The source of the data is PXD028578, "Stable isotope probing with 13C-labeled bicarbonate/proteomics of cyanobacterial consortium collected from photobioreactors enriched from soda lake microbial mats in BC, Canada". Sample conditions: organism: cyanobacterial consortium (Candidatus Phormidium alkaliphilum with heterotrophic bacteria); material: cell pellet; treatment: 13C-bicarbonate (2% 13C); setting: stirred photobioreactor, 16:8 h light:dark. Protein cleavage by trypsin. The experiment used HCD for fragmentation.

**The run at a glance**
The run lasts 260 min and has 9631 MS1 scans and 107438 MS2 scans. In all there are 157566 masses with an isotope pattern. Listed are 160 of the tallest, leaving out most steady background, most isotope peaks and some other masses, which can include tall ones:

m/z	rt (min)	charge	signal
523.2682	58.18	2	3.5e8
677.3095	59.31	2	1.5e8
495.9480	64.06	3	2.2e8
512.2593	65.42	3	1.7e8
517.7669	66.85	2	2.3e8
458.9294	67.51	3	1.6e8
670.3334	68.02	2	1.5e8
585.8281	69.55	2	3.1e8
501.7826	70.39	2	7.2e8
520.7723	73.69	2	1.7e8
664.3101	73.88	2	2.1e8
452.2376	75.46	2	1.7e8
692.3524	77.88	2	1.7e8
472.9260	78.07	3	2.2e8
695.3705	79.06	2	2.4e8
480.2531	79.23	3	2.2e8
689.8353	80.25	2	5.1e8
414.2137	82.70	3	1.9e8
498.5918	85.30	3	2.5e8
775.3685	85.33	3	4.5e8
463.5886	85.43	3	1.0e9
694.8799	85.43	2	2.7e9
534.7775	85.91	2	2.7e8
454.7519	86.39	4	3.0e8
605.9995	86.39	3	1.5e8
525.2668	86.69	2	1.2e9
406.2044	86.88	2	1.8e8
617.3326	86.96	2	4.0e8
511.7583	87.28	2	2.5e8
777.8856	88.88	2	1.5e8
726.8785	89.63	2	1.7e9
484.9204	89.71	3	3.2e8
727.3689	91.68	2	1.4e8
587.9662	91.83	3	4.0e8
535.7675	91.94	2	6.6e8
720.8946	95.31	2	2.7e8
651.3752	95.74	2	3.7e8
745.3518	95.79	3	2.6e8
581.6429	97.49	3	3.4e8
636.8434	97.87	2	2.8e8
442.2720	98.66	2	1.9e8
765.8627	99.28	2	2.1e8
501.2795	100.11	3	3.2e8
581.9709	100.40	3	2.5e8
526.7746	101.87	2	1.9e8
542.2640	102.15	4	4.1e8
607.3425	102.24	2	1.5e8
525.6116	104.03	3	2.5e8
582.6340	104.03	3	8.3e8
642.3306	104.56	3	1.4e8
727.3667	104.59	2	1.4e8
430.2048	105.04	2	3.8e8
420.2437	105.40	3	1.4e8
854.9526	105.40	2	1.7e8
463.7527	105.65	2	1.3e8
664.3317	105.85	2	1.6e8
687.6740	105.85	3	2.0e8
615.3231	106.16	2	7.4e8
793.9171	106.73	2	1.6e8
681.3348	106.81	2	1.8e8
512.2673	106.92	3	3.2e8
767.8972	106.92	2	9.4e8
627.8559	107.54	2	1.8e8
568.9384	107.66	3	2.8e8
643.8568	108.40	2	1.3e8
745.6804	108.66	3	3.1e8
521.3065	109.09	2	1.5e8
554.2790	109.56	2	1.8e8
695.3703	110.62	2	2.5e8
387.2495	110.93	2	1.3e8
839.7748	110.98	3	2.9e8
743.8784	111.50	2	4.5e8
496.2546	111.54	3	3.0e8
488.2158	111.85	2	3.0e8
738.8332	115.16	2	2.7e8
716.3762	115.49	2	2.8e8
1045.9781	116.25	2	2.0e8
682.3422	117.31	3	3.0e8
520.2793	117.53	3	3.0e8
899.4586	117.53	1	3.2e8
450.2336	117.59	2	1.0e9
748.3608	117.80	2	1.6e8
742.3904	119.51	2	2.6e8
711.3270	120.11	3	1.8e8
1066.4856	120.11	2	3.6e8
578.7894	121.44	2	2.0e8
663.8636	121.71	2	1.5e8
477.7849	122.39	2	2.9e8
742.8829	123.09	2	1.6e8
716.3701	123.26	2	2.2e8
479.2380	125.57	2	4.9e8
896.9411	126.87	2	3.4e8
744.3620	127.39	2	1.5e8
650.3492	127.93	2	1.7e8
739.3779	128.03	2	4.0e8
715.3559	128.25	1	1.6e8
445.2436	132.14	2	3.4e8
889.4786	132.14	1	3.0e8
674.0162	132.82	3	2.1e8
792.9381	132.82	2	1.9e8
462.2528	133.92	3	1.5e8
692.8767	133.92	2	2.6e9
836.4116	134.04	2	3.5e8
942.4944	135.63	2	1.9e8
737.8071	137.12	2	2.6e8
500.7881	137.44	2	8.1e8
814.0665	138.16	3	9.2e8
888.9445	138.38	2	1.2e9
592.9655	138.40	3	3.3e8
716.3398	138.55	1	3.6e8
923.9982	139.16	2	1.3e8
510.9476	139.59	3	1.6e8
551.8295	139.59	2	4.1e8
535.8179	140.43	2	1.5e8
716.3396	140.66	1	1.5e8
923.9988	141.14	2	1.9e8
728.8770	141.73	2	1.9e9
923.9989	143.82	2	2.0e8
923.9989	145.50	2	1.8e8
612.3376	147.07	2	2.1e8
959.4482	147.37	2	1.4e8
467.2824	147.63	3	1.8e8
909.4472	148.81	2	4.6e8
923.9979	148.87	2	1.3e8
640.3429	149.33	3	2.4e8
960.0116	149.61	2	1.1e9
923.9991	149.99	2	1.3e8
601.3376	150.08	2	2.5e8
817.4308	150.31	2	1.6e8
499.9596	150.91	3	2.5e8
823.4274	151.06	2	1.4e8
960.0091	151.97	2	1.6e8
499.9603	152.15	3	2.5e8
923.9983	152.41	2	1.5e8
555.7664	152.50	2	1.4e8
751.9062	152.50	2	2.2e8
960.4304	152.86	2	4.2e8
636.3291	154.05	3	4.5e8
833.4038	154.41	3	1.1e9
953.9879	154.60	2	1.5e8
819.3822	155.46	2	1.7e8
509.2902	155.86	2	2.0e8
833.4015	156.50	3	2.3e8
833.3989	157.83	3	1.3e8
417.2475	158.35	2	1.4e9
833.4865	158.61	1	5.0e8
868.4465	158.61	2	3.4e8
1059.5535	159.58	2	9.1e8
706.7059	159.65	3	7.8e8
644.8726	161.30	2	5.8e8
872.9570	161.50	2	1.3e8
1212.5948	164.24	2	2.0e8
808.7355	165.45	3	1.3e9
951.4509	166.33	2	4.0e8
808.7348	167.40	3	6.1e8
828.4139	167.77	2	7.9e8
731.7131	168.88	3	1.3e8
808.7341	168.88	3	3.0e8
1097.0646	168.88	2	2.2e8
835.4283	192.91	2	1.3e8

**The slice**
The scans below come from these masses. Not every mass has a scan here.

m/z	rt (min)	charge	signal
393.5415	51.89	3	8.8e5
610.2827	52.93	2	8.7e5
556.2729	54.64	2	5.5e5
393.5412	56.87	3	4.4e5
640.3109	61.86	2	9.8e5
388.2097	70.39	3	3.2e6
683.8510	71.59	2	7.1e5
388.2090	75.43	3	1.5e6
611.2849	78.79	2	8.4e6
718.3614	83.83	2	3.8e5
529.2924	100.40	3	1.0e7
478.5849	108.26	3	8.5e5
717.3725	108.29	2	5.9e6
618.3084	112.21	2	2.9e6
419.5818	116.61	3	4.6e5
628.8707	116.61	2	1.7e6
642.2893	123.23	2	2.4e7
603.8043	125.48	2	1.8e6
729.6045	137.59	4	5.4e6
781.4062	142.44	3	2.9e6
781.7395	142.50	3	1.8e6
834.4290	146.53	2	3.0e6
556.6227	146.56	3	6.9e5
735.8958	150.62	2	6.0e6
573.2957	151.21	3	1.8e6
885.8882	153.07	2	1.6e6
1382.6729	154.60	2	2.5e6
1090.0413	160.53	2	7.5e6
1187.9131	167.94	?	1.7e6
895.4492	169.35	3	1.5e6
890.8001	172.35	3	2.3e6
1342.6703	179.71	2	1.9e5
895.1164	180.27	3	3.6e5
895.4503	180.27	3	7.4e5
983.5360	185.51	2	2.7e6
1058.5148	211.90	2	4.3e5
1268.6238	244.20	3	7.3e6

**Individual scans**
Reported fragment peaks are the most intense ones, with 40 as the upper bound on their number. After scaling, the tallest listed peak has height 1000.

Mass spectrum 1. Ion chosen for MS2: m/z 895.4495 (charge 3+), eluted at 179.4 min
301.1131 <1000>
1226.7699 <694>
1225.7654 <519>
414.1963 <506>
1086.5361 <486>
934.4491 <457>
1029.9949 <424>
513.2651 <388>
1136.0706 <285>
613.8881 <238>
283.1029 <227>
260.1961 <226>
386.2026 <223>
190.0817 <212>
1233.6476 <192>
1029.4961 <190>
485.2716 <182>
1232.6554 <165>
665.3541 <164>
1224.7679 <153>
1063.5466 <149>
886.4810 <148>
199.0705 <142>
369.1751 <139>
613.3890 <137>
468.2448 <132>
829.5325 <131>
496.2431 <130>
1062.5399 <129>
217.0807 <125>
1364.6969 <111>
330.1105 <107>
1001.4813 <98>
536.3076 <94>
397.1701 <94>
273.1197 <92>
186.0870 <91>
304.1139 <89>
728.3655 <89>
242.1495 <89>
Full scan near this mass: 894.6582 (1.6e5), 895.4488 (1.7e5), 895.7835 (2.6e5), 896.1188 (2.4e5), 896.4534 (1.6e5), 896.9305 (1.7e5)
Rank 1: N(deam)GQIVIGSTYTNAMGLKPGDEFEIK via the M+1 peak, moderate / NGQ(deam)IVIGSTYTNAMGLKPGDEFEIK via the M+1 peak, very low
Identified fragments for the leading candidate: 186.0870 (GQ internal), 242.1495 (QI internal), 260.1961 (y2), 273.1197 (a3), 283.1029 (b3-H2O), 301.1131 (b3), 386.2026 (a4), 397.1701 (b4-NH3), 414.1963 (b4), 485.2716 (a5), 496.2431 (b5-NH3), 513.2651 (b5), 536.3076 (y4), 665.3541 (y5), 934.4491 (y8), 1001.4813 (b20-NH3++), 1029.4961 (y19++), 1029.9949 (y19++ isotope), 1062.5399 (y9), 1063.5466 (y9 isotope), 1232.6554 (y11)

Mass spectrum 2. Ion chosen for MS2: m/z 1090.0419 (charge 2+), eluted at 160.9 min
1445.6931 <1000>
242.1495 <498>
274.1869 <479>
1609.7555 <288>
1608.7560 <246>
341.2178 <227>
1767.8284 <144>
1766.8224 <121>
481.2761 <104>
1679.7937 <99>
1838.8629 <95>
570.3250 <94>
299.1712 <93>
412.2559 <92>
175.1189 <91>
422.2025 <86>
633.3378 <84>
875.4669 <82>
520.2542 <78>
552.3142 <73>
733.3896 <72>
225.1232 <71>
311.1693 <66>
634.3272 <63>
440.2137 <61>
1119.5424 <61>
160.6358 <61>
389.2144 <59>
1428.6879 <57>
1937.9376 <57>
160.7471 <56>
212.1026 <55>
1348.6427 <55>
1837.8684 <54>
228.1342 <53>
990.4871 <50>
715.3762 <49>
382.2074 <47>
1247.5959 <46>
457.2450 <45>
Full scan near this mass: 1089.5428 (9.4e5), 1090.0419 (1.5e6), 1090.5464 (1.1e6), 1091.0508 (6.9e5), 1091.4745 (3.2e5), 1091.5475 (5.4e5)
Rank 1: IQVASAYPTQEDEIIMDVR via the M+1 peak, very high
Identified fragments: 175.1189 (y1), 225.1232 (b2-NH3), 228.1342 (QV internal), 242.1495 (b2), 274.1869 (y2), 299.1712 (QVA internal), 341.2178 (b3), 389.2144 (y3), 412.2559 (b4), 481.2761 (b5-H2O), 520.2542 (y4), 552.3142 (b6-H2O), 570.3250 (b6), 633.3378 (y5), 715.3762 (b7-H2O), 733.3896 (b7), 875.4669 (y7), 990.4871 (y8), 1119.5424 (y9), 1247.5959 (y10), 1348.6427 (y11), 1445.6931 (y12), 1608.7560 (y13), 1609.7555 (y13 isotope), 1679.7937 (y14), 1766.8224 (y15), 1767.8284 (y15 isotope), 1837.8684 (y16), 1838.8629 (y16 isotope)

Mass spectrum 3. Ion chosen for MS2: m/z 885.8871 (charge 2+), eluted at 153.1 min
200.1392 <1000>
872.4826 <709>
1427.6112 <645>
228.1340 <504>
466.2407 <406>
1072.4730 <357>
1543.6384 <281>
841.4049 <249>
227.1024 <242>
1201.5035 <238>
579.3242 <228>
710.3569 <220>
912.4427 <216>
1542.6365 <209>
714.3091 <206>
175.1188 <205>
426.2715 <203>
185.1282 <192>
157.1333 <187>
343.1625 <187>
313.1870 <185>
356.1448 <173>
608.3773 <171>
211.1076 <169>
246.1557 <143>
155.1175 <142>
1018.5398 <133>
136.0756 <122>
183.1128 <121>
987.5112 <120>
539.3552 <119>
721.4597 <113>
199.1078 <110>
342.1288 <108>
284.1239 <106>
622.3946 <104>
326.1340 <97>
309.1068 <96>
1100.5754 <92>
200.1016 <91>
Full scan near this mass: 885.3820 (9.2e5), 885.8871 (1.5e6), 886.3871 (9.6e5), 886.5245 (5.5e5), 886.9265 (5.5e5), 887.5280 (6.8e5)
Rank 1: NIDPEEC(cam)AMMLGYAR via the M+1 peak, very high
Identified fragments: 136.0756 (Y immonium), 175.1188 (y1), 199.1078 (PE-CO internal), 200.1392 (a2), 211.1076 (b2-NH3), 227.1024 (PE internal), 228.1340 (b2), 246.1557 (y2), 326.1340 (b3-NH3), 342.1288 (DPE internal), 343.1625 (b3), 356.1448 (PEE internal), 466.2407 (y4), 579.3242 (y5), 714.3091 (y12++), 841.4049 (y7), 912.4427 (y8), 1072.4730 (y9), 1427.6112 (y12), 1542.6365 (y13), 1543.6384 (y13 isotope)

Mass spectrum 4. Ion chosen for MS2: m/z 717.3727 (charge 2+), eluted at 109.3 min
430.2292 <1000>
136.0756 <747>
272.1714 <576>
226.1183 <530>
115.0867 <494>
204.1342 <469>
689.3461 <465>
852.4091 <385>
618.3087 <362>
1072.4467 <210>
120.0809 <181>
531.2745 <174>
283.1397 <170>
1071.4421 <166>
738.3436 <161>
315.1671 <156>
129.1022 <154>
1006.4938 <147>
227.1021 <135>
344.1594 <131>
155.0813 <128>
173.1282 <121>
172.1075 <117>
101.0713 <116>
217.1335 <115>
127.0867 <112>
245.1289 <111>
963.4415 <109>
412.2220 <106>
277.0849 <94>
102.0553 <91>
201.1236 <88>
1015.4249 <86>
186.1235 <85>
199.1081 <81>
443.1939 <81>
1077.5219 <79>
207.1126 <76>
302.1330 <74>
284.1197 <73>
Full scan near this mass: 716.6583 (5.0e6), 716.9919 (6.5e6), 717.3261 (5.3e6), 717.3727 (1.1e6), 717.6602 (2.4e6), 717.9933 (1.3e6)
Rank 1: ISGAVGTYANLDPR, low
Identified fragments: 136.0756 (Y immonium), 173.1282 (a2), 201.1236 (b2), 272.1714 (y2), 1006.4938 (y9)

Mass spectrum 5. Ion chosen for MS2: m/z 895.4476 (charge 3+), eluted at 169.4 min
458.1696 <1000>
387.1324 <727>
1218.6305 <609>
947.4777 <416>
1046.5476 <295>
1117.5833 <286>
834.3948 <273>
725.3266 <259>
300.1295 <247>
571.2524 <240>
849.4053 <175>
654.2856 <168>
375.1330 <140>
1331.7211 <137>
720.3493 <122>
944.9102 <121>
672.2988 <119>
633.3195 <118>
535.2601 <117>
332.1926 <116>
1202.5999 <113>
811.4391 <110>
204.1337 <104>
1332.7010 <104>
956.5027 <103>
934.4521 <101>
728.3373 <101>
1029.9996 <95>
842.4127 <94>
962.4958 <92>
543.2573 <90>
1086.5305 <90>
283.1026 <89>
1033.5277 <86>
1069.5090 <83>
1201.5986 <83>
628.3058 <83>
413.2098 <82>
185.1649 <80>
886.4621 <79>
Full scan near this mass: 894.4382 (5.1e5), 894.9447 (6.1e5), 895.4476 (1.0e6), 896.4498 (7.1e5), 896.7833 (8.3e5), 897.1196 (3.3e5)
Rank 1: NGQIVIGSTYTN(deam)AMGLKPGDEFEIK via the M+1 peak, moderate
Identified fragments: 283.1026 (b3-NH3), 300.1295 (b3), 413.2098 (b4), 934.4521 (y8), 1029.9996 (y19++), 1033.5277 (b10), 1086.5305 (y20++)

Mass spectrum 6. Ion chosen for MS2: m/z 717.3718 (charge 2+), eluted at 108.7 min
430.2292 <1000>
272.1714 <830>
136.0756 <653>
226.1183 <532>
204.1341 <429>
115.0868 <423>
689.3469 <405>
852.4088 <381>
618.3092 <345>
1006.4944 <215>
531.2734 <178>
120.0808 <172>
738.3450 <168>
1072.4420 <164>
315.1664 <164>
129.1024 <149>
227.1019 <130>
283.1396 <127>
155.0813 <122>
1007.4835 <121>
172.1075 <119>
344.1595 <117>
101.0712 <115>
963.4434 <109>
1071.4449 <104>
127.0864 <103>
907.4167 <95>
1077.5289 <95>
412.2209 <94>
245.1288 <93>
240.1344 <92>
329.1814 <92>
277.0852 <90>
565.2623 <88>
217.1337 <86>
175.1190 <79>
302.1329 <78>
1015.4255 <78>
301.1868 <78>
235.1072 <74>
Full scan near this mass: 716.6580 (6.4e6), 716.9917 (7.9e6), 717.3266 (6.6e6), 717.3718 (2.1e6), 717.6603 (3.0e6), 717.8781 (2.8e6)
Rank 1: ISGAVGTYANLDPR, high
Identified fragments: 136.0756 (Y immonium), 175.1190 (y1), 240.1344 (b3-H2O), 272.1714 (y2), 301.1868 (a4), 315.1664 (SGAV internal), 329.1814 (b4), 1006.4944 (y9)

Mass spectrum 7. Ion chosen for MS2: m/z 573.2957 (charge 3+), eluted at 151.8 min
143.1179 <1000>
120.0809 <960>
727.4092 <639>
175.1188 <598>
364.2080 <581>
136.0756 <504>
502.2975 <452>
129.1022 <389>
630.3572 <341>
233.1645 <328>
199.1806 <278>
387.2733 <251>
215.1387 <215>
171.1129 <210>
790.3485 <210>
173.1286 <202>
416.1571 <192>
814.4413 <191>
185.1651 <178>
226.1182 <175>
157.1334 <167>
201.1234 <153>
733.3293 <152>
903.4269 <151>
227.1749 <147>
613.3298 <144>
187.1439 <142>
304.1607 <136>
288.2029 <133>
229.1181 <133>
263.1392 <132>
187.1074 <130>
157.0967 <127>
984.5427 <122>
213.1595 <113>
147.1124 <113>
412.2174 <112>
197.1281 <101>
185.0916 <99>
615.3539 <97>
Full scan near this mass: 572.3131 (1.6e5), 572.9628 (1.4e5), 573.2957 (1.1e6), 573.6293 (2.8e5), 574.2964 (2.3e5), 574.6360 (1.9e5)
Rank 1: GIYDHFGISPQDVIR via the M+1 peak, very high
Identified fragments: 120.0809 (F immonium), 136.0756 (Y immonium), 143.1179 (a2), 157.0967 (SP-CO internal), 171.1129 (b2), 173.1286 (IS-CO internal), 175.1188 (y1), 185.0916 (SP internal), 185.1651 (VI-CO internal), 201.1234 (IS internal), 213.1595 (VI internal), 226.1182 (PQ internal), 288.2029 (y2), 364.2080 (y6++), 387.2733 (y3), 416.1571 (YDH internal), 502.2975 (y4), 613.3298 (y5-NH3), 630.3572 (y5), 727.4092 (y6), 733.3293 (b6), 790.3485 (b7), 814.4413 (y7), 903.4269 (b8), 984.5427 (y9)

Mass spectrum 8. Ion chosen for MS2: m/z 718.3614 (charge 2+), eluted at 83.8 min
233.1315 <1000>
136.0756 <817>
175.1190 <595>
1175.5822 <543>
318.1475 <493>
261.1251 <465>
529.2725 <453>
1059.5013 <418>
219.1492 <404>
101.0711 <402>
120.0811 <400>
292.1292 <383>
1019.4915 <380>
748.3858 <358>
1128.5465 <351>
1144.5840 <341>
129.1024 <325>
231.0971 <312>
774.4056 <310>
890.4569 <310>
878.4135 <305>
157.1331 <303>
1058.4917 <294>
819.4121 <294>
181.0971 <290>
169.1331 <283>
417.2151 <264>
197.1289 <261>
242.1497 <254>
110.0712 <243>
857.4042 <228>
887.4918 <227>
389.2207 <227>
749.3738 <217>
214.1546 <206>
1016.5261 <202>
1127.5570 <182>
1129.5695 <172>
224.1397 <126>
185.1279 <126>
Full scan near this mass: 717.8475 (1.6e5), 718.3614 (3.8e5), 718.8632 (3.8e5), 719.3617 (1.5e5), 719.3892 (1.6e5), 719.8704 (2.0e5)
Rank 1: YQQELTQLQER, very high
Identified fragments: 101.0711 (Q immonium), 136.0756 (Y immonium), 175.1190 (y1), 292.1292 (b2), 774.4056 (y6), 887.4918 (y7), 1016.5261 (y8), 1127.5570 (y9-NH3), 1144.5840 (y9)

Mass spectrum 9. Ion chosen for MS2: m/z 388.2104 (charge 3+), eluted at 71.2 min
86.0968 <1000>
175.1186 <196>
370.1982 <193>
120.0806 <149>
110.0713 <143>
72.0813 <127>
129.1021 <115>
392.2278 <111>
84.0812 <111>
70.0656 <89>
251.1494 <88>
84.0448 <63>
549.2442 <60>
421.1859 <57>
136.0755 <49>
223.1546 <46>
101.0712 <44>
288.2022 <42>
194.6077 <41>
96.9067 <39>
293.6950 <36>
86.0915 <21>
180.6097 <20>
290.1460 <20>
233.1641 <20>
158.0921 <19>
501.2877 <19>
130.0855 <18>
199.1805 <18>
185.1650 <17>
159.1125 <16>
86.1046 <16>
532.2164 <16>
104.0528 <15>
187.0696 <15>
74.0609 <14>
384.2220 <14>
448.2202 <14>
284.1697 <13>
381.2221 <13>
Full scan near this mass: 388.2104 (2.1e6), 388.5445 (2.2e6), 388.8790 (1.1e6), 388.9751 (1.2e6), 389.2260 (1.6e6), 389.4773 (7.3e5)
Rank 1: HIHLIQMDR, very high
Identified fragments: 84.0448 (Q-NH3 immonium), 86.0968 (L/I immonium), 101.0712 (Q immonium), 104.0528 (M immonium), 110.0713 (H immonium), 158.0921 (y1-NH3), 175.1186 (y1), 194.6077 (b3++), 223.1546 (a2), 251.1494 (b2), 290.1460 (y2), 370.1982 (b3-H2O), 421.1859 (y3), 501.2877 (b4), 532.2164 (y4-NH3), 549.2442 (y4)

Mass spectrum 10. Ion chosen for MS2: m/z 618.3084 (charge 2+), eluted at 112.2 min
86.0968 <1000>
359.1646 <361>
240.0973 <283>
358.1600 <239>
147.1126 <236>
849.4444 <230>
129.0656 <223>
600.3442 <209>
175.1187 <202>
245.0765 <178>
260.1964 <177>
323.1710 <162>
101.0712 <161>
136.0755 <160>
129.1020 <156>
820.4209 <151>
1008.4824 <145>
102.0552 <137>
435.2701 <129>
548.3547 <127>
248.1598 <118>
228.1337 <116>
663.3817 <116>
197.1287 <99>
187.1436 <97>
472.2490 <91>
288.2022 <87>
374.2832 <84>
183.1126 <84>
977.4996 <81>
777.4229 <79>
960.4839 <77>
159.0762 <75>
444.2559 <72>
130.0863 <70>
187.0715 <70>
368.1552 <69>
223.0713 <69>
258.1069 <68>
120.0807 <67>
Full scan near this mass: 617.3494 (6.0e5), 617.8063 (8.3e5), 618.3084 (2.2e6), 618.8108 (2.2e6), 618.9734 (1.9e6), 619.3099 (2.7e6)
Rank 1: EQQGEDLFLR via the M+1 peak, high
Identified fragments: 86.0968 (L/I immonium), 101.0712 (Q immonium), 102.0552 (a1), 120.0807 (F immonium), 159.0762 (GE-CO internal), 175.1187 (y1), 187.0715 (GE internal), 240.0973 (b2-H2O), 245.0765 (ED internal), 258.1069 (b2), 288.2022 (y2), 358.1600 (EDL internal), 368.1552 (b3-H2O), 435.2701 (y3), 548.3547 (y4), 663.3817 (y5), 849.4444 (y7), 960.4839 (y8-NH3), 977.4996 (y8)

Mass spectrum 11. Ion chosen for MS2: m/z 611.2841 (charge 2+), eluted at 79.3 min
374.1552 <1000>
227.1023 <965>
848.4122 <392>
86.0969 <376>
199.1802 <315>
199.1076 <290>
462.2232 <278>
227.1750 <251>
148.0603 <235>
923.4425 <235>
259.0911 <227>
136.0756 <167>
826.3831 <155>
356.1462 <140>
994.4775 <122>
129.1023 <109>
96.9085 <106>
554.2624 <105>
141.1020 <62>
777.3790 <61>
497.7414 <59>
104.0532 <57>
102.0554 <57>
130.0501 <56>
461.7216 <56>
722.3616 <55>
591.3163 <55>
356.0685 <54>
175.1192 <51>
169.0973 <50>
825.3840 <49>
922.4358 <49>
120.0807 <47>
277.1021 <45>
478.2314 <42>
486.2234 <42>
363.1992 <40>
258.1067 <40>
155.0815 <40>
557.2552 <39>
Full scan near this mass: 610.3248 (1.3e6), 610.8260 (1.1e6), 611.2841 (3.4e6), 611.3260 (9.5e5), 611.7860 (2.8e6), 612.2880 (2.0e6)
Rank 1: KYADIDAAPEE, very high
Identified fragments: 86.0969 (L/I immonium), 102.0554 (E immonium), 130.0501 (y1-H2O), 136.0756 (Y immonium), 141.1020 (AP-CO internal), 148.0603 (y1), 169.0973 (AP internal), 199.1076 (PE-CO internal), 227.1023 (PE internal), 258.1067 (DAA internal), 259.0911 (y2-H2O), 277.1021 (y2), 356.1462 (y3-H2O), 363.1992 (b3), 374.1552 (y3), 478.2314 (b4), 591.3163 (b5), 777.3790 (b7), 848.4122 (b8)

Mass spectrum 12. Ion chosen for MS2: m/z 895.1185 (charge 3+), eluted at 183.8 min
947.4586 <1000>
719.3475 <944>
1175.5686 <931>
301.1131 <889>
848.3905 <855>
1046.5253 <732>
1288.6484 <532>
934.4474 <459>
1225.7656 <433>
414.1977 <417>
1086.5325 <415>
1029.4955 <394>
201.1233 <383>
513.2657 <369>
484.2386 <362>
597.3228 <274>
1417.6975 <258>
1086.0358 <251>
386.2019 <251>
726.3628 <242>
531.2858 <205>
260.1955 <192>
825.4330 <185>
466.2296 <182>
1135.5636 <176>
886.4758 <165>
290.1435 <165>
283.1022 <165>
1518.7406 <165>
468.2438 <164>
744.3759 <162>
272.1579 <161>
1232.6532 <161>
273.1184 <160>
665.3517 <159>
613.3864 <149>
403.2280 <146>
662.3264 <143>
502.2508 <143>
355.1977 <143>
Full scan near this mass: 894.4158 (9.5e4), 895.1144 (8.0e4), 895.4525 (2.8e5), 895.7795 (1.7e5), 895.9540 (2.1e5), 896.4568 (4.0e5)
Rank 1: N(deam)GQIVIGSTYTNAMGLKPGDEFEIK, high
Identified fragments: 260.1955 (y2), 273.1184 (a3), 283.1022 (b3-H2O), 301.1131 (b3), 386.2019 (a4), 414.1977 (b4), 513.2657 (b5), 665.3517 (y5), 934.4474 (y8), 1029.4955 (y19++), 1086.0358 (y20++), 1086.5325 (y20++ isotope), 1135.5636 (b11), 1232.6532 (y11), 1417.6975 (y13-NH3)

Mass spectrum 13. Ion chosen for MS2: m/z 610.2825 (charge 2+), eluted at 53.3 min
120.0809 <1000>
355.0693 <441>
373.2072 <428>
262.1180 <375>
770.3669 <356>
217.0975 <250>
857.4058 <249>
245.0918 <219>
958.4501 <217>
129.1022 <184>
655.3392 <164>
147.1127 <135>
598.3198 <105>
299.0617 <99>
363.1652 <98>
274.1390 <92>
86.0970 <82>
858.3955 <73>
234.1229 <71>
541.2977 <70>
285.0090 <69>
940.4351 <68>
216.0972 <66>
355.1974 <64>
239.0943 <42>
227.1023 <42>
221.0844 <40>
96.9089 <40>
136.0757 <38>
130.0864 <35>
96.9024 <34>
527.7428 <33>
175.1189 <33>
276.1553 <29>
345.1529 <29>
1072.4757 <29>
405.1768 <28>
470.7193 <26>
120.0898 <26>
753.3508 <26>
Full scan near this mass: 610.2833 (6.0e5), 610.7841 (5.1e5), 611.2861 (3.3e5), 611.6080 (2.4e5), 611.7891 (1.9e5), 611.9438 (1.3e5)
Rank 1: FNTSN(deam)GGPAPEK, very high
Identified fragments: 120.0809 (F immonium), 129.1022 (y1-H2O), 130.0864 (y1-NH3), 147.1127 (y1), 216.0972 (NT internal), 227.1023 (PE internal), 234.1229 (a2), 245.0918 (b2-NH3), 262.1180 (b2), 276.1553 (y2), 345.1529 (b3-H2O), 355.1974 (y3-H2O), 363.1652 (b3), 373.2072 (y3), 470.7193 (y10-H2O++), 527.7428 (y11-H2O++), 541.2977 (y5), 598.3198 (y6), 655.3392 (y7), 770.3669 (y8), 857.4058 (y9), 940.4351 (y10-H2O), 958.4501 (y10)

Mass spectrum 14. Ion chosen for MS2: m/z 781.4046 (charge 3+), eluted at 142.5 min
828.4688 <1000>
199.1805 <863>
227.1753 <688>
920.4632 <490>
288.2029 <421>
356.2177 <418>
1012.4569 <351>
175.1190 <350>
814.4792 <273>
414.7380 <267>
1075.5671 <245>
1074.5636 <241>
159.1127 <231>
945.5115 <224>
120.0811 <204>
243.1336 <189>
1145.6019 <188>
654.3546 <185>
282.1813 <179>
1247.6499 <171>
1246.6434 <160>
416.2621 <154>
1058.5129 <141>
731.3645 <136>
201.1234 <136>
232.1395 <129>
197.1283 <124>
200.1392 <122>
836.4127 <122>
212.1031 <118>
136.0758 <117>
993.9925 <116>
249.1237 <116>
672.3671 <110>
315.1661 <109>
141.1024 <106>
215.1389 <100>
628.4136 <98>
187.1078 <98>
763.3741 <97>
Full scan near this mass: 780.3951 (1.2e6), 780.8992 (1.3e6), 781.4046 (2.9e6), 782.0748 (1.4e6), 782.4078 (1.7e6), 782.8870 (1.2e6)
Rank 1: ILEFPAGTVEVNEDPGETIRR, high
Identified fragments: 120.0811 (F immonium), 175.1190 (y1), 197.1283 (TI-H2O internal), 199.1805 (a2), 201.1234 (TV internal), 215.1389 (TI internal), 227.1753 (b2), 243.1336 (LE internal), 356.2177 (b3), 414.7380 (y7++), 654.3546 (PGETIR internal), 828.4688 (y7), 836.4127 (y15++), 920.4632 (y17++), 993.9925 (y18++), 1058.5129 (y19++)

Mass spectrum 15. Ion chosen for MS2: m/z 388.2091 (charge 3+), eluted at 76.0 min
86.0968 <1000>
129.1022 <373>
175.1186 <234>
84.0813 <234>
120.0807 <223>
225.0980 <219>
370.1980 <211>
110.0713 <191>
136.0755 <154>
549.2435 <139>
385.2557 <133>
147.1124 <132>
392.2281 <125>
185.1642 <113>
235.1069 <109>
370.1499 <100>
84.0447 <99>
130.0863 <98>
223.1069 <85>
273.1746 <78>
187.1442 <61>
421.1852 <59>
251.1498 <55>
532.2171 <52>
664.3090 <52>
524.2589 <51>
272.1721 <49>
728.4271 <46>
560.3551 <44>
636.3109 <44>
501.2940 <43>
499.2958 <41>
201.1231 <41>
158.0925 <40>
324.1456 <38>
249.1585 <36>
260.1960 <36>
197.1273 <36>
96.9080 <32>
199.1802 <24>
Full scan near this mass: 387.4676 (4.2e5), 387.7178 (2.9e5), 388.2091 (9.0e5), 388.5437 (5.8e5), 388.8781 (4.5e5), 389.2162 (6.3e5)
The same precursor as scan 9, but 5 min later. The peaks in common include that scan's b2, b4, y1, y3 and y4.
Rank 1: HIHLIQMDR, very high
Identified fragments: 84.0447 (Q-NH3 immonium), 86.0968 (L/I immonium), 110.0713 (H immonium), 158.0925 (y1-NH3), 175.1186 (y1), 251.1498 (b2), 370.1980 (b3-H2O), 421.1852 (y3), 501.2940 (b4), 532.2171 (y4-NH3), 549.2435 (y4)

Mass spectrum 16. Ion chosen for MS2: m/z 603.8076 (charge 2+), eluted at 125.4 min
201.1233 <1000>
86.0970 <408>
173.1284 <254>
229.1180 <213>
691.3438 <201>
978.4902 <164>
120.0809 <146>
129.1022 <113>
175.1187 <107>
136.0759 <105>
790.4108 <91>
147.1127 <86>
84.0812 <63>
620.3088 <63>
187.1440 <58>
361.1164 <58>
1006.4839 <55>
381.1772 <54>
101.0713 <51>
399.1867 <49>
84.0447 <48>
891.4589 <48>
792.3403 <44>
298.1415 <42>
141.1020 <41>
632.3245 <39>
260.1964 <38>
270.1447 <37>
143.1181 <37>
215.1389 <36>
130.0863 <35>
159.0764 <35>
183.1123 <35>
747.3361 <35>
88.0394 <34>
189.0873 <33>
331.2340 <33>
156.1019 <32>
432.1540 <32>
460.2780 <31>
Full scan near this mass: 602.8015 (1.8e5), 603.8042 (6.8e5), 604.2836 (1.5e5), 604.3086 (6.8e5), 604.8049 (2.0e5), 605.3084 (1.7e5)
Rank 1: DISTVAC(cam)EALK, very high
Identified fragments: 84.0447 (E-H2O immonium), 84.0812 (K-NH3 immonium), 86.0970 (L/I immonium), 88.0394 (a1), 129.1022 (y1-H2O), 130.0863 (y1-NH3), 147.1127 (y1), 189.0873 (ST internal), 201.1233 (a2), 229.1180 (b2), 260.1964 (y2), 298.1415 (b3-H2O), 331.2340 (y3), 361.1164 (AC(cam)E internal), 399.1867 (b4-H2O), 432.1540 (AC(cam)EA internal), 460.2780 (y4), 620.3088 (y5), 691.3438 (y6), 747.3361 (b7), 790.4108 (y7), 891.4589 (y8), 978.4902 (y9)

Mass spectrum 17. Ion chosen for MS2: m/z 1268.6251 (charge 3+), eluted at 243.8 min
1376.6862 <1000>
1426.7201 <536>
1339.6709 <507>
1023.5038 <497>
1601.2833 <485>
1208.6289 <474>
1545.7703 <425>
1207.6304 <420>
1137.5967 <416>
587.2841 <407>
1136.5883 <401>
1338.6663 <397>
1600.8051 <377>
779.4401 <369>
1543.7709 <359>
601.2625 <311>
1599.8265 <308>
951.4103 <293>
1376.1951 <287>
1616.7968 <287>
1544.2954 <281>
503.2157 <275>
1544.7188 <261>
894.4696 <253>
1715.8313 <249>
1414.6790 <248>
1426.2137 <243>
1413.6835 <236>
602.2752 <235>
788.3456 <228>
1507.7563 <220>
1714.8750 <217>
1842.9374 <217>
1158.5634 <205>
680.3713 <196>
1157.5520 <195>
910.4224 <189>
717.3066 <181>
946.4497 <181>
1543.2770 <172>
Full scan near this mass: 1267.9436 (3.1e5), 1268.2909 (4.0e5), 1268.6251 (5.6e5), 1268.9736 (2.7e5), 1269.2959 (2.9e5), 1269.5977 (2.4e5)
Rank 1: MSQYIFTDRN(deam)GVHIIDLVQTAQLLEDAYDYLR via the M+2 peak, low
Identified fragments: 946.4497 (b16++), 1157.5520 (y9), 1158.5634 (b20-NH3++), 1507.7563 (y26-H2O++)

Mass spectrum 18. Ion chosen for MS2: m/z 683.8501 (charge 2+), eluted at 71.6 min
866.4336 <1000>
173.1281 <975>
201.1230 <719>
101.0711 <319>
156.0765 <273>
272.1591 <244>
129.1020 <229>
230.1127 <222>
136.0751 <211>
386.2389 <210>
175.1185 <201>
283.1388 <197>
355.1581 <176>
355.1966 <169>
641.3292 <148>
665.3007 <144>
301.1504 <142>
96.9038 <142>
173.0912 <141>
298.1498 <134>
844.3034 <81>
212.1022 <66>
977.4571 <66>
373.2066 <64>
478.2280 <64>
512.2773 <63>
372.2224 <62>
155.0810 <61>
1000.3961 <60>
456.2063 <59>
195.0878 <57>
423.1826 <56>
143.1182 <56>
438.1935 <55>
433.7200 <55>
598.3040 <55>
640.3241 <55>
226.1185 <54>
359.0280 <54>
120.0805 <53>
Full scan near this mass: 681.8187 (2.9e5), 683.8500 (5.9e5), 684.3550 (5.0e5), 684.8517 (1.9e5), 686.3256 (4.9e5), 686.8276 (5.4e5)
Rank 1: TVATQPQETIAAH, very high
Identified fragments: 101.0711 (Q immonium), 155.0810 (AT-H2O internal), 156.0765 (y1), 173.0912 (AT internal), 173.1281 (a2), 201.1230 (b2), 212.1022 (TQ-H2O internal), 226.1185 (QP internal), 230.1127 (TQ internal), 272.1591 (b3), 283.1388 (ATQ-H2O internal), 298.1498 (y3), 301.1504 (ATQ internal), 355.1581 (PQE internal), 355.1966 (b4-H2O), 373.2066 (b4), 433.7200 (y8++), 456.2063 (PQET internal), 512.2773 (y5), 640.3241 (PQETIA internal), 641.3292 (y6), 866.4336 (y8), 977.4571 (y9-NH3)

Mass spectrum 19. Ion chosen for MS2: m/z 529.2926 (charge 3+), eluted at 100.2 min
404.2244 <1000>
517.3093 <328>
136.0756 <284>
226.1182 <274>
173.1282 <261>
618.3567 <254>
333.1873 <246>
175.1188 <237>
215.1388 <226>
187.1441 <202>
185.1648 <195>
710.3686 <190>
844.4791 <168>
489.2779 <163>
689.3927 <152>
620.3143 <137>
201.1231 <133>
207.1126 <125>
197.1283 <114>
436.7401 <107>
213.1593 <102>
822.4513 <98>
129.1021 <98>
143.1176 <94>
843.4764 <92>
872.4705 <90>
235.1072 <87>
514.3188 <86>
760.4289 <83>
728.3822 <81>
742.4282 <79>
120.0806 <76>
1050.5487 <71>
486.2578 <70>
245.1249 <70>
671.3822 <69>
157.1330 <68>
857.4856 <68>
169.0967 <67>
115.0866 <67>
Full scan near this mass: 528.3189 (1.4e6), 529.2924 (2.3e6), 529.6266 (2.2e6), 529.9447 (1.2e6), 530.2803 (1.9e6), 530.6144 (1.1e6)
Rank 1: EIDKELPAATIAASR via the M+1 peak, very high
Identified fragments: 169.0967 (PA internal), 175.1188 (y1), 215.1388 (a2), 245.1249 (y2-NH3), 333.1873 (y3), 404.2244 (y4), 486.2578 (b4), 517.3093 (y5), 618.3567 (y6), 671.3822 (y7-H2O), 689.3927 (y7), 710.3686 (b6-H2O), 728.3822 (b6), 760.4289 (y8), 857.4856 (y9), 1050.5487 (b10-H2O)

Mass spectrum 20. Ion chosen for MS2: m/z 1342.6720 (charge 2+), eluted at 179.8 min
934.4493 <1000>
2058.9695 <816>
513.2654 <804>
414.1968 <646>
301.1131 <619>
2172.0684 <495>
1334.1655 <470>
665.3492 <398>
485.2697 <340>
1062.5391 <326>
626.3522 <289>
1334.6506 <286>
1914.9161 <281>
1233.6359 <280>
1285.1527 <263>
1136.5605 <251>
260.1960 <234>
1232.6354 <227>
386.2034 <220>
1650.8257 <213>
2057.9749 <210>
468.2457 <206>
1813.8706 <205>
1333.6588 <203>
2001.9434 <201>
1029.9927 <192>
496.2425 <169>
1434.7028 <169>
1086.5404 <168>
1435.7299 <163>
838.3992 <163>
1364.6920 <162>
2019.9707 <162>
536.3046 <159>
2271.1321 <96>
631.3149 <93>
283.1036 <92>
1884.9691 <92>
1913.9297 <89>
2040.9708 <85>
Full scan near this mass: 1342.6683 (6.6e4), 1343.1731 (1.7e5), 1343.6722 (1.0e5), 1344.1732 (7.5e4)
Rank 1: N(deam)GQIVIGSTYTNAMGLKPGDEFEIK via the M+1 peak, moderate / NGQ(deam)IVIGSTYTNAMGLKPGDEFEIK via the M+1 peak, very low
Identified fragments for the leading candidate: 260.1960 (y2), 283.1036 (b3-H2O), 301.1131 (b3), 386.2034 (a4), 414.1968 (b4), 485.2697 (a5), 496.2425 (b5-NH3), 513.2654 (b5), 536.3046 (y4), 626.3522 (b6), 665.3492 (y5), 934.4493 (y8), 1062.5391 (y9), 1232.6354 (y11), 1233.6359 (y11 isotope), 1333.6588 (p-NH3++), 1334.1655 (p-NH3++ isotope), 1913.9297 (y17), 2001.9434 (b20-NH3), 2040.9708 (y19-NH3), 2057.9749 (y19), 2058.9695 (y19 isotope)

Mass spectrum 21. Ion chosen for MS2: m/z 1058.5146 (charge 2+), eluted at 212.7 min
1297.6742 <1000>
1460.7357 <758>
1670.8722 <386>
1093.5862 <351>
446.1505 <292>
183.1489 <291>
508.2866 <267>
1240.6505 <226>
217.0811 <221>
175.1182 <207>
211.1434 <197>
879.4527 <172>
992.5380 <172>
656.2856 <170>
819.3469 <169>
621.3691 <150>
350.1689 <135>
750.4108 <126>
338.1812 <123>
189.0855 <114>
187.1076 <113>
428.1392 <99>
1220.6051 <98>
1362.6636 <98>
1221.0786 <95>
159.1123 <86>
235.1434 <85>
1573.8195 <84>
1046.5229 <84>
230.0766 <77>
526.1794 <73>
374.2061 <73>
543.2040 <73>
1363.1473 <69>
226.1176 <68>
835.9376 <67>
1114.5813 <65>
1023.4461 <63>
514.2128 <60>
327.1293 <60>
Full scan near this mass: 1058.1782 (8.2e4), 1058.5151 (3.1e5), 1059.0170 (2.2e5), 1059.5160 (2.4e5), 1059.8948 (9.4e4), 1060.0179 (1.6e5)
Rank 1: SENDPIYGFTLEEIGLYR, very high
Identified fragments: 175.1182 (y1), 183.1489 (PI-CO internal), 189.0855 (a2), 211.1434 (PI internal), 217.0811 (b2), 230.0766 (ND internal), 327.1293 (NDP internal), 338.1812 (y2), 374.2061 (PIY internal), 428.1392 (b4-H2O), 446.1505 (b4), 508.2866 (y4), 526.1794 (b5-NH3), 543.2040 (b5), 621.3691 (y5), 656.2856 (b6), 750.4108 (y6), 819.3469 (b7), 835.9376 (y14++), 879.4527 (y7), 992.5380 (y8), 1023.4461 (b9), 1093.5862 (y9), 1240.6505 (y10), 1297.6742 (y11), 1460.7357 (y12), 1573.8195 (y13), 1670.8722 (y14)

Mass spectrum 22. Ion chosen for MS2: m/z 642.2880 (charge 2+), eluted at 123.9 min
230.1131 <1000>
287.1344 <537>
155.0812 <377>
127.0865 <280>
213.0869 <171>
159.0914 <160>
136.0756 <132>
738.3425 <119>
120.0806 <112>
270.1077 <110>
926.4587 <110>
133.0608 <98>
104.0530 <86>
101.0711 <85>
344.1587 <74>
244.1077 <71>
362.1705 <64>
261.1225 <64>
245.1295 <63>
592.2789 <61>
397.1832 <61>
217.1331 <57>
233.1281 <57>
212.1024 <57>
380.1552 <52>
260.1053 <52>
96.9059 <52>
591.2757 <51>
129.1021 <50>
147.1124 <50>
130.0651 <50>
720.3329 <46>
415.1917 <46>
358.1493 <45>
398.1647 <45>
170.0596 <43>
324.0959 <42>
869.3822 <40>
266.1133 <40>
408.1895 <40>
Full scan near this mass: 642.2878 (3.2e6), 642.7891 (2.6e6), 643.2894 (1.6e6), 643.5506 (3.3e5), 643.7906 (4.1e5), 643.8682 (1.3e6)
Rank 1: unassigned

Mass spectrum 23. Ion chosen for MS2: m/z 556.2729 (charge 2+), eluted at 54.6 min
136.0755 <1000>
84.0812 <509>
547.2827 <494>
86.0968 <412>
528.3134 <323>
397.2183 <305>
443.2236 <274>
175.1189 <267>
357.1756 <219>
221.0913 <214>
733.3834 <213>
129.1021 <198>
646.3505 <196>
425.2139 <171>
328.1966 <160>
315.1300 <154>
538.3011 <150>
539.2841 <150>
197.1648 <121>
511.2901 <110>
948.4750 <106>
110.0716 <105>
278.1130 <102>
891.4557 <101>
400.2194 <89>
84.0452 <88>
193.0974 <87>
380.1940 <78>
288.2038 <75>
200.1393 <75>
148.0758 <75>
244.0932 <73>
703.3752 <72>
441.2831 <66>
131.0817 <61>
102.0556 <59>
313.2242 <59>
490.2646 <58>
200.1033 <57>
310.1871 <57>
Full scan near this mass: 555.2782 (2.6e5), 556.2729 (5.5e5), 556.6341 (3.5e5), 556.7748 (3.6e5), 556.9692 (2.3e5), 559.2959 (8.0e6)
Rank 1: YGGTSVGSVER, very high
Identified fragments: 84.0452 (E-H2O immonium), 102.0556 (E immonium), 136.0755 (Y immonium), 175.1189 (y1), 193.0974 (a2), 221.0913 (b2), 278.1130 (b3), 490.2646 (y4), 547.2827 (y5), 646.3505 (y6), 733.3834 (y7), 891.4557 (y9), 948.4750 (y10)

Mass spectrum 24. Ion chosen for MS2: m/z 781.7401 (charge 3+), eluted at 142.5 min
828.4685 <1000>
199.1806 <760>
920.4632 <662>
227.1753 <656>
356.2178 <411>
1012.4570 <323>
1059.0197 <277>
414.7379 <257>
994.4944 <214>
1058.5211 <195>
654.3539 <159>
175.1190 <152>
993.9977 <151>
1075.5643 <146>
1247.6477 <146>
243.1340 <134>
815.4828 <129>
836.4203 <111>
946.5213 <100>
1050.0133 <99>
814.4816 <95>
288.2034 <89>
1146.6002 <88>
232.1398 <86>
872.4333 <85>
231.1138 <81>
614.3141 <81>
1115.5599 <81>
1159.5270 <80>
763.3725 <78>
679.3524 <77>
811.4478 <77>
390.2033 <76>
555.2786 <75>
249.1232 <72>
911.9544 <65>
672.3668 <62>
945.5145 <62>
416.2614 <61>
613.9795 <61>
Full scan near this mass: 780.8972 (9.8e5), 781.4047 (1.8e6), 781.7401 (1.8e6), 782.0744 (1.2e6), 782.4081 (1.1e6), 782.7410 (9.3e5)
Rank 1: ILEFPAGTVEVNEDPGETIRR via the M+1 peak, high
Identified fragments: 175.1190 (y1), 199.1806 (a2), 227.1753 (b2), 243.1340 (LE internal), 356.2178 (b3), 390.2033 (LEF internal), 414.7379 (y7++), 555.2786 (PAGTVE internal), 654.3539 (PGETIR internal), 828.4685 (y7), 836.4203 (y15++), 911.9544 (y17-NH3++), 920.4632 (y17++), 993.9977 (y18++), 994.4944 (y18++ isotope), 1050.0133 (y19-NH3++), 1058.5211 (y19++), 1059.0197 (y19++ isotope)

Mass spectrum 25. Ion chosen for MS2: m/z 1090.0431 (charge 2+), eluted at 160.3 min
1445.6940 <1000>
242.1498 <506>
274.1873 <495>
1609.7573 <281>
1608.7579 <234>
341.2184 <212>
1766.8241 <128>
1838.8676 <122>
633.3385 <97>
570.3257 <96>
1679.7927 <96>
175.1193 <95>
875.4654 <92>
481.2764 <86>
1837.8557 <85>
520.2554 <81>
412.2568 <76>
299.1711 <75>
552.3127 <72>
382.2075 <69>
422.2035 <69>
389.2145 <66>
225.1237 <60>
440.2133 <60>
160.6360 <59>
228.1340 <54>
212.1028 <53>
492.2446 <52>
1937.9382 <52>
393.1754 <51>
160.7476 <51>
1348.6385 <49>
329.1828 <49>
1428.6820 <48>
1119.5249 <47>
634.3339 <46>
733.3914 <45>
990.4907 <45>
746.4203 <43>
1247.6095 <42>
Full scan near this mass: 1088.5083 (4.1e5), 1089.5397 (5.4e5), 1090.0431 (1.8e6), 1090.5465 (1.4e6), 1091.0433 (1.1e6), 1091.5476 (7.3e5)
Rank 1: IQVASAYPTQEDEIIMDVR via the M+1 peak, very high
Identified fragments: 175.1193 (y1), 225.1237 (b2-NH3), 228.1340 (QV internal), 242.1498 (b2), 274.1873 (y2), 299.1711 (QVA internal), 329.1828 (VASA internal), 341.2184 (b3), 389.2145 (y3), 393.1754 (ASAY internal), 412.2568 (b4), 481.2764 (b5-H2O), 520.2554 (y4), 552.3127 (b6-H2O), 570.3257 (b6), 633.3385 (y5), 733.3914 (b7), 746.4203 (y6), 875.4654 (y7), 990.4907 (y8), 1119.5249 (y9), 1348.6385 (y11), 1445.6940 (y12), 1608.7579 (y13), 1609.7573 (y13 isotope), 1679.7927 (y14), 1766.8241 (y15), 1837.8557 (y16), 1838.8676 (y16 isotope)

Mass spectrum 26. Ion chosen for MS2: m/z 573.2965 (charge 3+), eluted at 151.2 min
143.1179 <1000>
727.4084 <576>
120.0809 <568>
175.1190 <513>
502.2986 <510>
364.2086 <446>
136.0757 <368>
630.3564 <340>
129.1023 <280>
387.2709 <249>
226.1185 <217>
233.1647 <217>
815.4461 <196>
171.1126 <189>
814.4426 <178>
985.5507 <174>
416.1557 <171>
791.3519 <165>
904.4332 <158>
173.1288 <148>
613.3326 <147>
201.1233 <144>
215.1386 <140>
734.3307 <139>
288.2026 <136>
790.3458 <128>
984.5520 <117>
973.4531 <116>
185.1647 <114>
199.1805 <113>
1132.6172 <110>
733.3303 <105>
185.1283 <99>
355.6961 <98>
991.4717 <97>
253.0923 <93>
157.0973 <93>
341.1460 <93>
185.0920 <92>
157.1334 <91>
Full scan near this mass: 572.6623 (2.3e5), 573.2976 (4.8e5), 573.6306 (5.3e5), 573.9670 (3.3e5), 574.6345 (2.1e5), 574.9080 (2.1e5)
Rank 1: GIYDHFGISPQDVIR via the M+1 peak, very high
Identified fragments: 120.0809 (F immonium), 136.0757 (Y immonium), 143.1179 (a2), 157.0973 (SP-CO internal), 171.1126 (b2), 173.1288 (IS-CO internal), 175.1190 (y1), 185.0920 (SP internal), 201.1233 (IS internal), 226.1185 (PQ internal), 253.0923 (DH internal), 288.2026 (y2), 341.1460 (PQD internal), 355.6961 (y6-NH3++), 364.2086 (y6++), 387.2709 (y3), 416.1557 (YDH internal), 502.2986 (y4), 613.3326 (y5-NH3), 630.3564 (y5), 727.4084 (y6), 733.3303 (b6), 734.3307 (b6 isotope), 790.3458 (b7), 791.3519 (b7 isotope), 814.4426 (y7), 815.4461 (y7 isotope), 984.5520 (y9), 985.5507 (y9 isotope)

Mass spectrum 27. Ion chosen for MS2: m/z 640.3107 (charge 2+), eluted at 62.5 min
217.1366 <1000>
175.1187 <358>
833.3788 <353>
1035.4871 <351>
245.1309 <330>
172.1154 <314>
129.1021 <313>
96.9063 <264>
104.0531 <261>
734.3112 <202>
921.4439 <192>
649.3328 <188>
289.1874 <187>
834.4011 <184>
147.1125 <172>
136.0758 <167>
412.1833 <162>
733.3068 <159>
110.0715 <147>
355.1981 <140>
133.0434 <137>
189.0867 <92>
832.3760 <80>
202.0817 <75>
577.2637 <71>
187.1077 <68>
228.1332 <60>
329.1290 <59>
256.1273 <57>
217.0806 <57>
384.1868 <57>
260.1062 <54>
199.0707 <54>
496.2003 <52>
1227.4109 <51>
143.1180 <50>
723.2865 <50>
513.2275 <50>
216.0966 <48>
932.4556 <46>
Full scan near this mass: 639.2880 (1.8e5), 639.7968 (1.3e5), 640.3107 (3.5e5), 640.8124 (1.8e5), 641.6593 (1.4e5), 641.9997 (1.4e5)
Rank 1: MLNSGQSC(cam)IAAK, very high
Identified fragments: 104.0531 (M immonium), 129.1021 (y1-H2O), 133.0434 (C(cam) immonium), 147.1125 (y1), 202.0817 (NS internal), 216.0966 (QS internal), 217.1366 (a2), 228.1332 (LN internal), 245.1309 (b2), 289.1874 (y3), 649.3328 (y6), 921.4439 (y9), 1035.4871 (y10)

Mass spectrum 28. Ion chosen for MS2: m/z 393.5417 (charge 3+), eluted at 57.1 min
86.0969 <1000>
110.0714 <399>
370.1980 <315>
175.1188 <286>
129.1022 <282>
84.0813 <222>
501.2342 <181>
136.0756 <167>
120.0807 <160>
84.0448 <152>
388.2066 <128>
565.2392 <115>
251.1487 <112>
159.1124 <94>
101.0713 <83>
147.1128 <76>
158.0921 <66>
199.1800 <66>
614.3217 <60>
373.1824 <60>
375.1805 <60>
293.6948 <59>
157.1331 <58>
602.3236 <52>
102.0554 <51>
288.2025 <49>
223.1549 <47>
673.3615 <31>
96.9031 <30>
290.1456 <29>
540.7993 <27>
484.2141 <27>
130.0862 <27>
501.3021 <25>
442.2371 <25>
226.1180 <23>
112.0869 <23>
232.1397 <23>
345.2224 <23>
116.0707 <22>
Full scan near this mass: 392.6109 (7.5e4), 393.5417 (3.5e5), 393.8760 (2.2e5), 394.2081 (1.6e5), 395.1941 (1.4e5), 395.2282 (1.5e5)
Relative to scan 9, the neutral mass is about 15.99 Da heavier. Recurring here: that scan's b2, y1 and y2. Shifted by that mass: that scan's y4 to 565.2392.
Rank 1: HIHLIQM(ox)DR, very high
Identified fragments: 84.0448 (Q-NH3 immonium), 86.0969 (L/I immonium), 101.0713 (Q immonium), 110.0714 (H immonium), 112.0869 (R-NH3 immonium), 158.0921 (y1-NH3), 175.1188 (y1), 223.1549 (a2), 251.1487 (b2), 290.1456 (y2), 370.1980 (b3-H2O), 373.1824 (y3-CH4SO), 388.2066 (b3), 501.3021 (b4), 565.2392 (y4), 614.3217 (y5-CH4SO)

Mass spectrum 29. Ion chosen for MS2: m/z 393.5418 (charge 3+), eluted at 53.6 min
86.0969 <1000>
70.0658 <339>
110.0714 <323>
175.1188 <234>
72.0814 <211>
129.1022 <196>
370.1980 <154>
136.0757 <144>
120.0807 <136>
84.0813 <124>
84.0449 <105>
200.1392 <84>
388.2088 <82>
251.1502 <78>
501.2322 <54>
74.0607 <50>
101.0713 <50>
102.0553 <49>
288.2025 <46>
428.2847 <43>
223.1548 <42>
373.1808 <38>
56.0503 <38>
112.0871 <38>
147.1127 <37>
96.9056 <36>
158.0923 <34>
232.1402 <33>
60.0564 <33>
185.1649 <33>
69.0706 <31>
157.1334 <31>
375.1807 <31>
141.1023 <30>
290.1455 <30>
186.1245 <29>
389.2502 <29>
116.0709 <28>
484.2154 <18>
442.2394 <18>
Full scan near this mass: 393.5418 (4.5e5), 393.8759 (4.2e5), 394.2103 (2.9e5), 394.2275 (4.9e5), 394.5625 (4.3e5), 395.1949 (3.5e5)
The same precursor as scan 28, but 4 min earlier. Recurring here: that scan's b2, b3, y1 and y2.
Rank 1: HIHLIQM(ox)DR, very high
Identified fragments: 84.0449 (Q-NH3 immonium), 86.0969 (L/I immonium), 101.0713 (Q immonium), 110.0714 (H immonium), 112.0871 (R-NH3 immonium), 158.0923 (y1-NH3), 175.1188 (y1), 223.1548 (a2), 251.1502 (b2), 290.1455 (y2), 370.1980 (b3-H2O), 373.1808 (y3-CH4SO), 388.2088 (b3)

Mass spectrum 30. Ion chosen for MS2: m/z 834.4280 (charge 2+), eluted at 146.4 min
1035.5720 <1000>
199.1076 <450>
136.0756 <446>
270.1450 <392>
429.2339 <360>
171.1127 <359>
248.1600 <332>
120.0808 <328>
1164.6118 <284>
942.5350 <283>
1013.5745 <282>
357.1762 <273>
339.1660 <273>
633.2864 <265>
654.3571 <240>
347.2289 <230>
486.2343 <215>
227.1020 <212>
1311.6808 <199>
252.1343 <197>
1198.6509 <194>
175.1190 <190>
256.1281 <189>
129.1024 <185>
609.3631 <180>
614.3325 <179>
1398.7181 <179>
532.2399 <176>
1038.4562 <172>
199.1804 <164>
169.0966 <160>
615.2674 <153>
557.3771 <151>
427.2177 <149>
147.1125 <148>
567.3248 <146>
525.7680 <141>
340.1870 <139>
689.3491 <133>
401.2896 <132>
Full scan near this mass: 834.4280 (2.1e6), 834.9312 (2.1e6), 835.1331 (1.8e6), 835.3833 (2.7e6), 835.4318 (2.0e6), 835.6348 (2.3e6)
Rank 1: TPASFEPTIDYVVTK, very high
Identified fragments: 120.0808 (F immonium), 129.1024 (y1-H2O), 136.0756 (Y immonium), 147.1125 (y1), 169.0966 (PA internal), 171.1127 (a2), 199.1076 (b2), 227.1020 (EP internal), 248.1600 (y2), 252.1343 (b3-H2O), 256.1281 (PAS internal), 270.1450 (b3), 339.1660 (b4-H2O), 347.2289 (y3), 357.1762 (b4), 427.2177 (PTID internal), 486.2343 (b5-H2O), 532.2399 (PASFE internal), 609.3631 (y5), 633.2864 (b6), 689.3491 (PTIDYV internal), 1035.5720 (y9), 1164.6118 (y10), 1311.6808 (y11), 1398.7181 (y12)

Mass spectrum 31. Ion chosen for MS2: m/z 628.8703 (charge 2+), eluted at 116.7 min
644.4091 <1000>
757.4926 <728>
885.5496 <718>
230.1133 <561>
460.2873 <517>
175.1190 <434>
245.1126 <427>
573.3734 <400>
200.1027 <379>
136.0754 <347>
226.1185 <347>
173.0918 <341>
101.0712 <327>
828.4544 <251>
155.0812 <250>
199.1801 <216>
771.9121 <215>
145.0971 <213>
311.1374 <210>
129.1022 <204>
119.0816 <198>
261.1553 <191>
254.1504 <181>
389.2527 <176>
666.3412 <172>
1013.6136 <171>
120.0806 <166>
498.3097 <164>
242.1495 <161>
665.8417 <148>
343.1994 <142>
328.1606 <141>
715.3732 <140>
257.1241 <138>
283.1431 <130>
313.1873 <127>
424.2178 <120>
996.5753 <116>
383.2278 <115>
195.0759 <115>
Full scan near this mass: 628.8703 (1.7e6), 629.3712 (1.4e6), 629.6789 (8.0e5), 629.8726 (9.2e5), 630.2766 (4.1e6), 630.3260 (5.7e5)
Rank 1: ATAQQLAIATLR, very high
Identified fragments: 101.0712 (Q immonium), 145.0971 (a2), 155.0812 (b2-H2O), 173.0918 (b2), 175.1190 (y1), 200.1027 (AQ internal), 226.1185 (b3-H2O), 242.1495 (QL internal), 257.1241 (QQ internal), 313.1873 (QLA internal), 328.1606 (AQQ internal), 389.2527 (y3), 460.2873 (y4), 498.3097 (y9-H2O++), 573.3734 (y5), 644.4091 (y6), 757.4926 (y7), 885.5496 (y8), 996.5753 (y9-NH3), 1013.6136 (y9)

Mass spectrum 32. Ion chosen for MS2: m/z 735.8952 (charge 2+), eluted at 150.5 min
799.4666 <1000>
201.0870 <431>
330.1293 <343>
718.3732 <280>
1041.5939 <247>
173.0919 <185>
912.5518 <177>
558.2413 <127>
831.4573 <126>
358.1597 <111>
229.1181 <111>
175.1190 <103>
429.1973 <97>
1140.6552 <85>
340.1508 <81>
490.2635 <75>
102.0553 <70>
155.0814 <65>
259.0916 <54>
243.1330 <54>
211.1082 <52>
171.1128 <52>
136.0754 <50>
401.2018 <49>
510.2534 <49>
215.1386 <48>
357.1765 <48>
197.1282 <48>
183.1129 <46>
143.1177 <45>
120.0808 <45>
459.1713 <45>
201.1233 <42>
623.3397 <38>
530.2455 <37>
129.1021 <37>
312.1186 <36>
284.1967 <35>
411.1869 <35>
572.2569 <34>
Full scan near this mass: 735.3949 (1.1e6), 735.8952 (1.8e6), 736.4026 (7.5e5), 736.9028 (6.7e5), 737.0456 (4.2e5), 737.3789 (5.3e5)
Rank 1: AEEVEIPVISVER via the M+1 peak, very high
Identified fragments: 102.0553 (E immonium), 173.0919 (a2), 175.1190 (y1), 183.1129 (IS-H2O internal), 197.1282 (PV internal), 201.0870 (b2), 201.1233 (IS internal), 211.1082 (EV-H2O internal), 215.1386 (EI-CO internal), 229.1181 (EV internal), 243.1330 (EI internal), 259.0916 (EE internal), 312.1186 (b3-H2O), 330.1293 (b3), 340.1508 (EEV-H2O internal), 358.1597 (EEV internal), 401.2018 (a4), 411.1869 (b4-H2O), 429.1973 (b4), 490.2635 (y4), 530.2455 (a5), 558.2413 (b5), 799.4666 (y7), 912.5518 (y8), 1041.5939 (y9), 1140.6552 (y10)

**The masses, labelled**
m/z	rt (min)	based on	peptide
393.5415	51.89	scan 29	HIHLIQM(ox)DR
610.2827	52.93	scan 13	FNTSN(deam)GGPAPEK
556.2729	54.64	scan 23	YGGTSVGSVER
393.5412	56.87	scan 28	HIHLIQM(ox)DR
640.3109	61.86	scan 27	MLNSGQSC(cam)IAAK
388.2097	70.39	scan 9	HIHLIQMDR
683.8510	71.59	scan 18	TVATQPQETIAAH
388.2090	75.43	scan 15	HIHLIQMDR
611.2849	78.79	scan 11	KYADIDAAPEE
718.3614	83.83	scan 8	YQQELTQLQER
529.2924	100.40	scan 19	EIDKELPAATIAASR via the M+1 peak
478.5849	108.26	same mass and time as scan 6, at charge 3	ISGAVGTYANLDPR
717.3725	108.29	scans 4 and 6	ISGAVGTYANLDPR
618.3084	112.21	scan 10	EQQGEDLFLR via the M+1 peak
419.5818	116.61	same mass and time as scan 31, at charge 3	ATAQQLAIATLR
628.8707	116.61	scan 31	ATAQQLAIATLR
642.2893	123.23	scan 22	unlabelled
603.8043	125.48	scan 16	DISTVAC(cam)EALK
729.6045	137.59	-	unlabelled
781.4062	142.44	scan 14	ILEFPAGTVEVNEDPGETIRR
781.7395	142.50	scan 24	ILEFPAGTVEVNEDPGETIRR via the M+1 peak
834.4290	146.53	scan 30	TPASFEPTIDYVVTK
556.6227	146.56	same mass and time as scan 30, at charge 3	TPASFEPTIDYVVTK
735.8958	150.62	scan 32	AEEVEIPVISVER via the M+1 peak
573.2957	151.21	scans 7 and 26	GIYDHFGISPQDVIR via the M+1 peak
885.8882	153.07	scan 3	NIDPEEC(cam)AMMLGYAR via the M+1 peak
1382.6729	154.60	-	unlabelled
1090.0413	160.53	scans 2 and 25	IQVASAYPTQEDEIIMDVR via the M+1 peak
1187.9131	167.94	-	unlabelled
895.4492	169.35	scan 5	NGQIVIGSTYTN(deam)AMGLKPGDEFEIK via the M+1 peak (uncertain)
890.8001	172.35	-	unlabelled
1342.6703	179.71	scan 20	N(deam)GQIVIGSTYTNAMGLKPGDEFEIK via the M+1 peak (uncertain)
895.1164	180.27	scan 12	N(deam)GQIVIGSTYTNAMGLKPGDEFEIK
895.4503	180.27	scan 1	N(deam)GQIVIGSTYTNAMGLKPGDEFEIK via the M+1 peak (uncertain)
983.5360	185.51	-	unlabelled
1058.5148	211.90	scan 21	SENDPIYGFTLEEIGLYR
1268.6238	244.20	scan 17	MSQYIFTDRN(deam)GVHIIDLVQTAQLLEDAYDYLR via the M+2 peak (only a guess)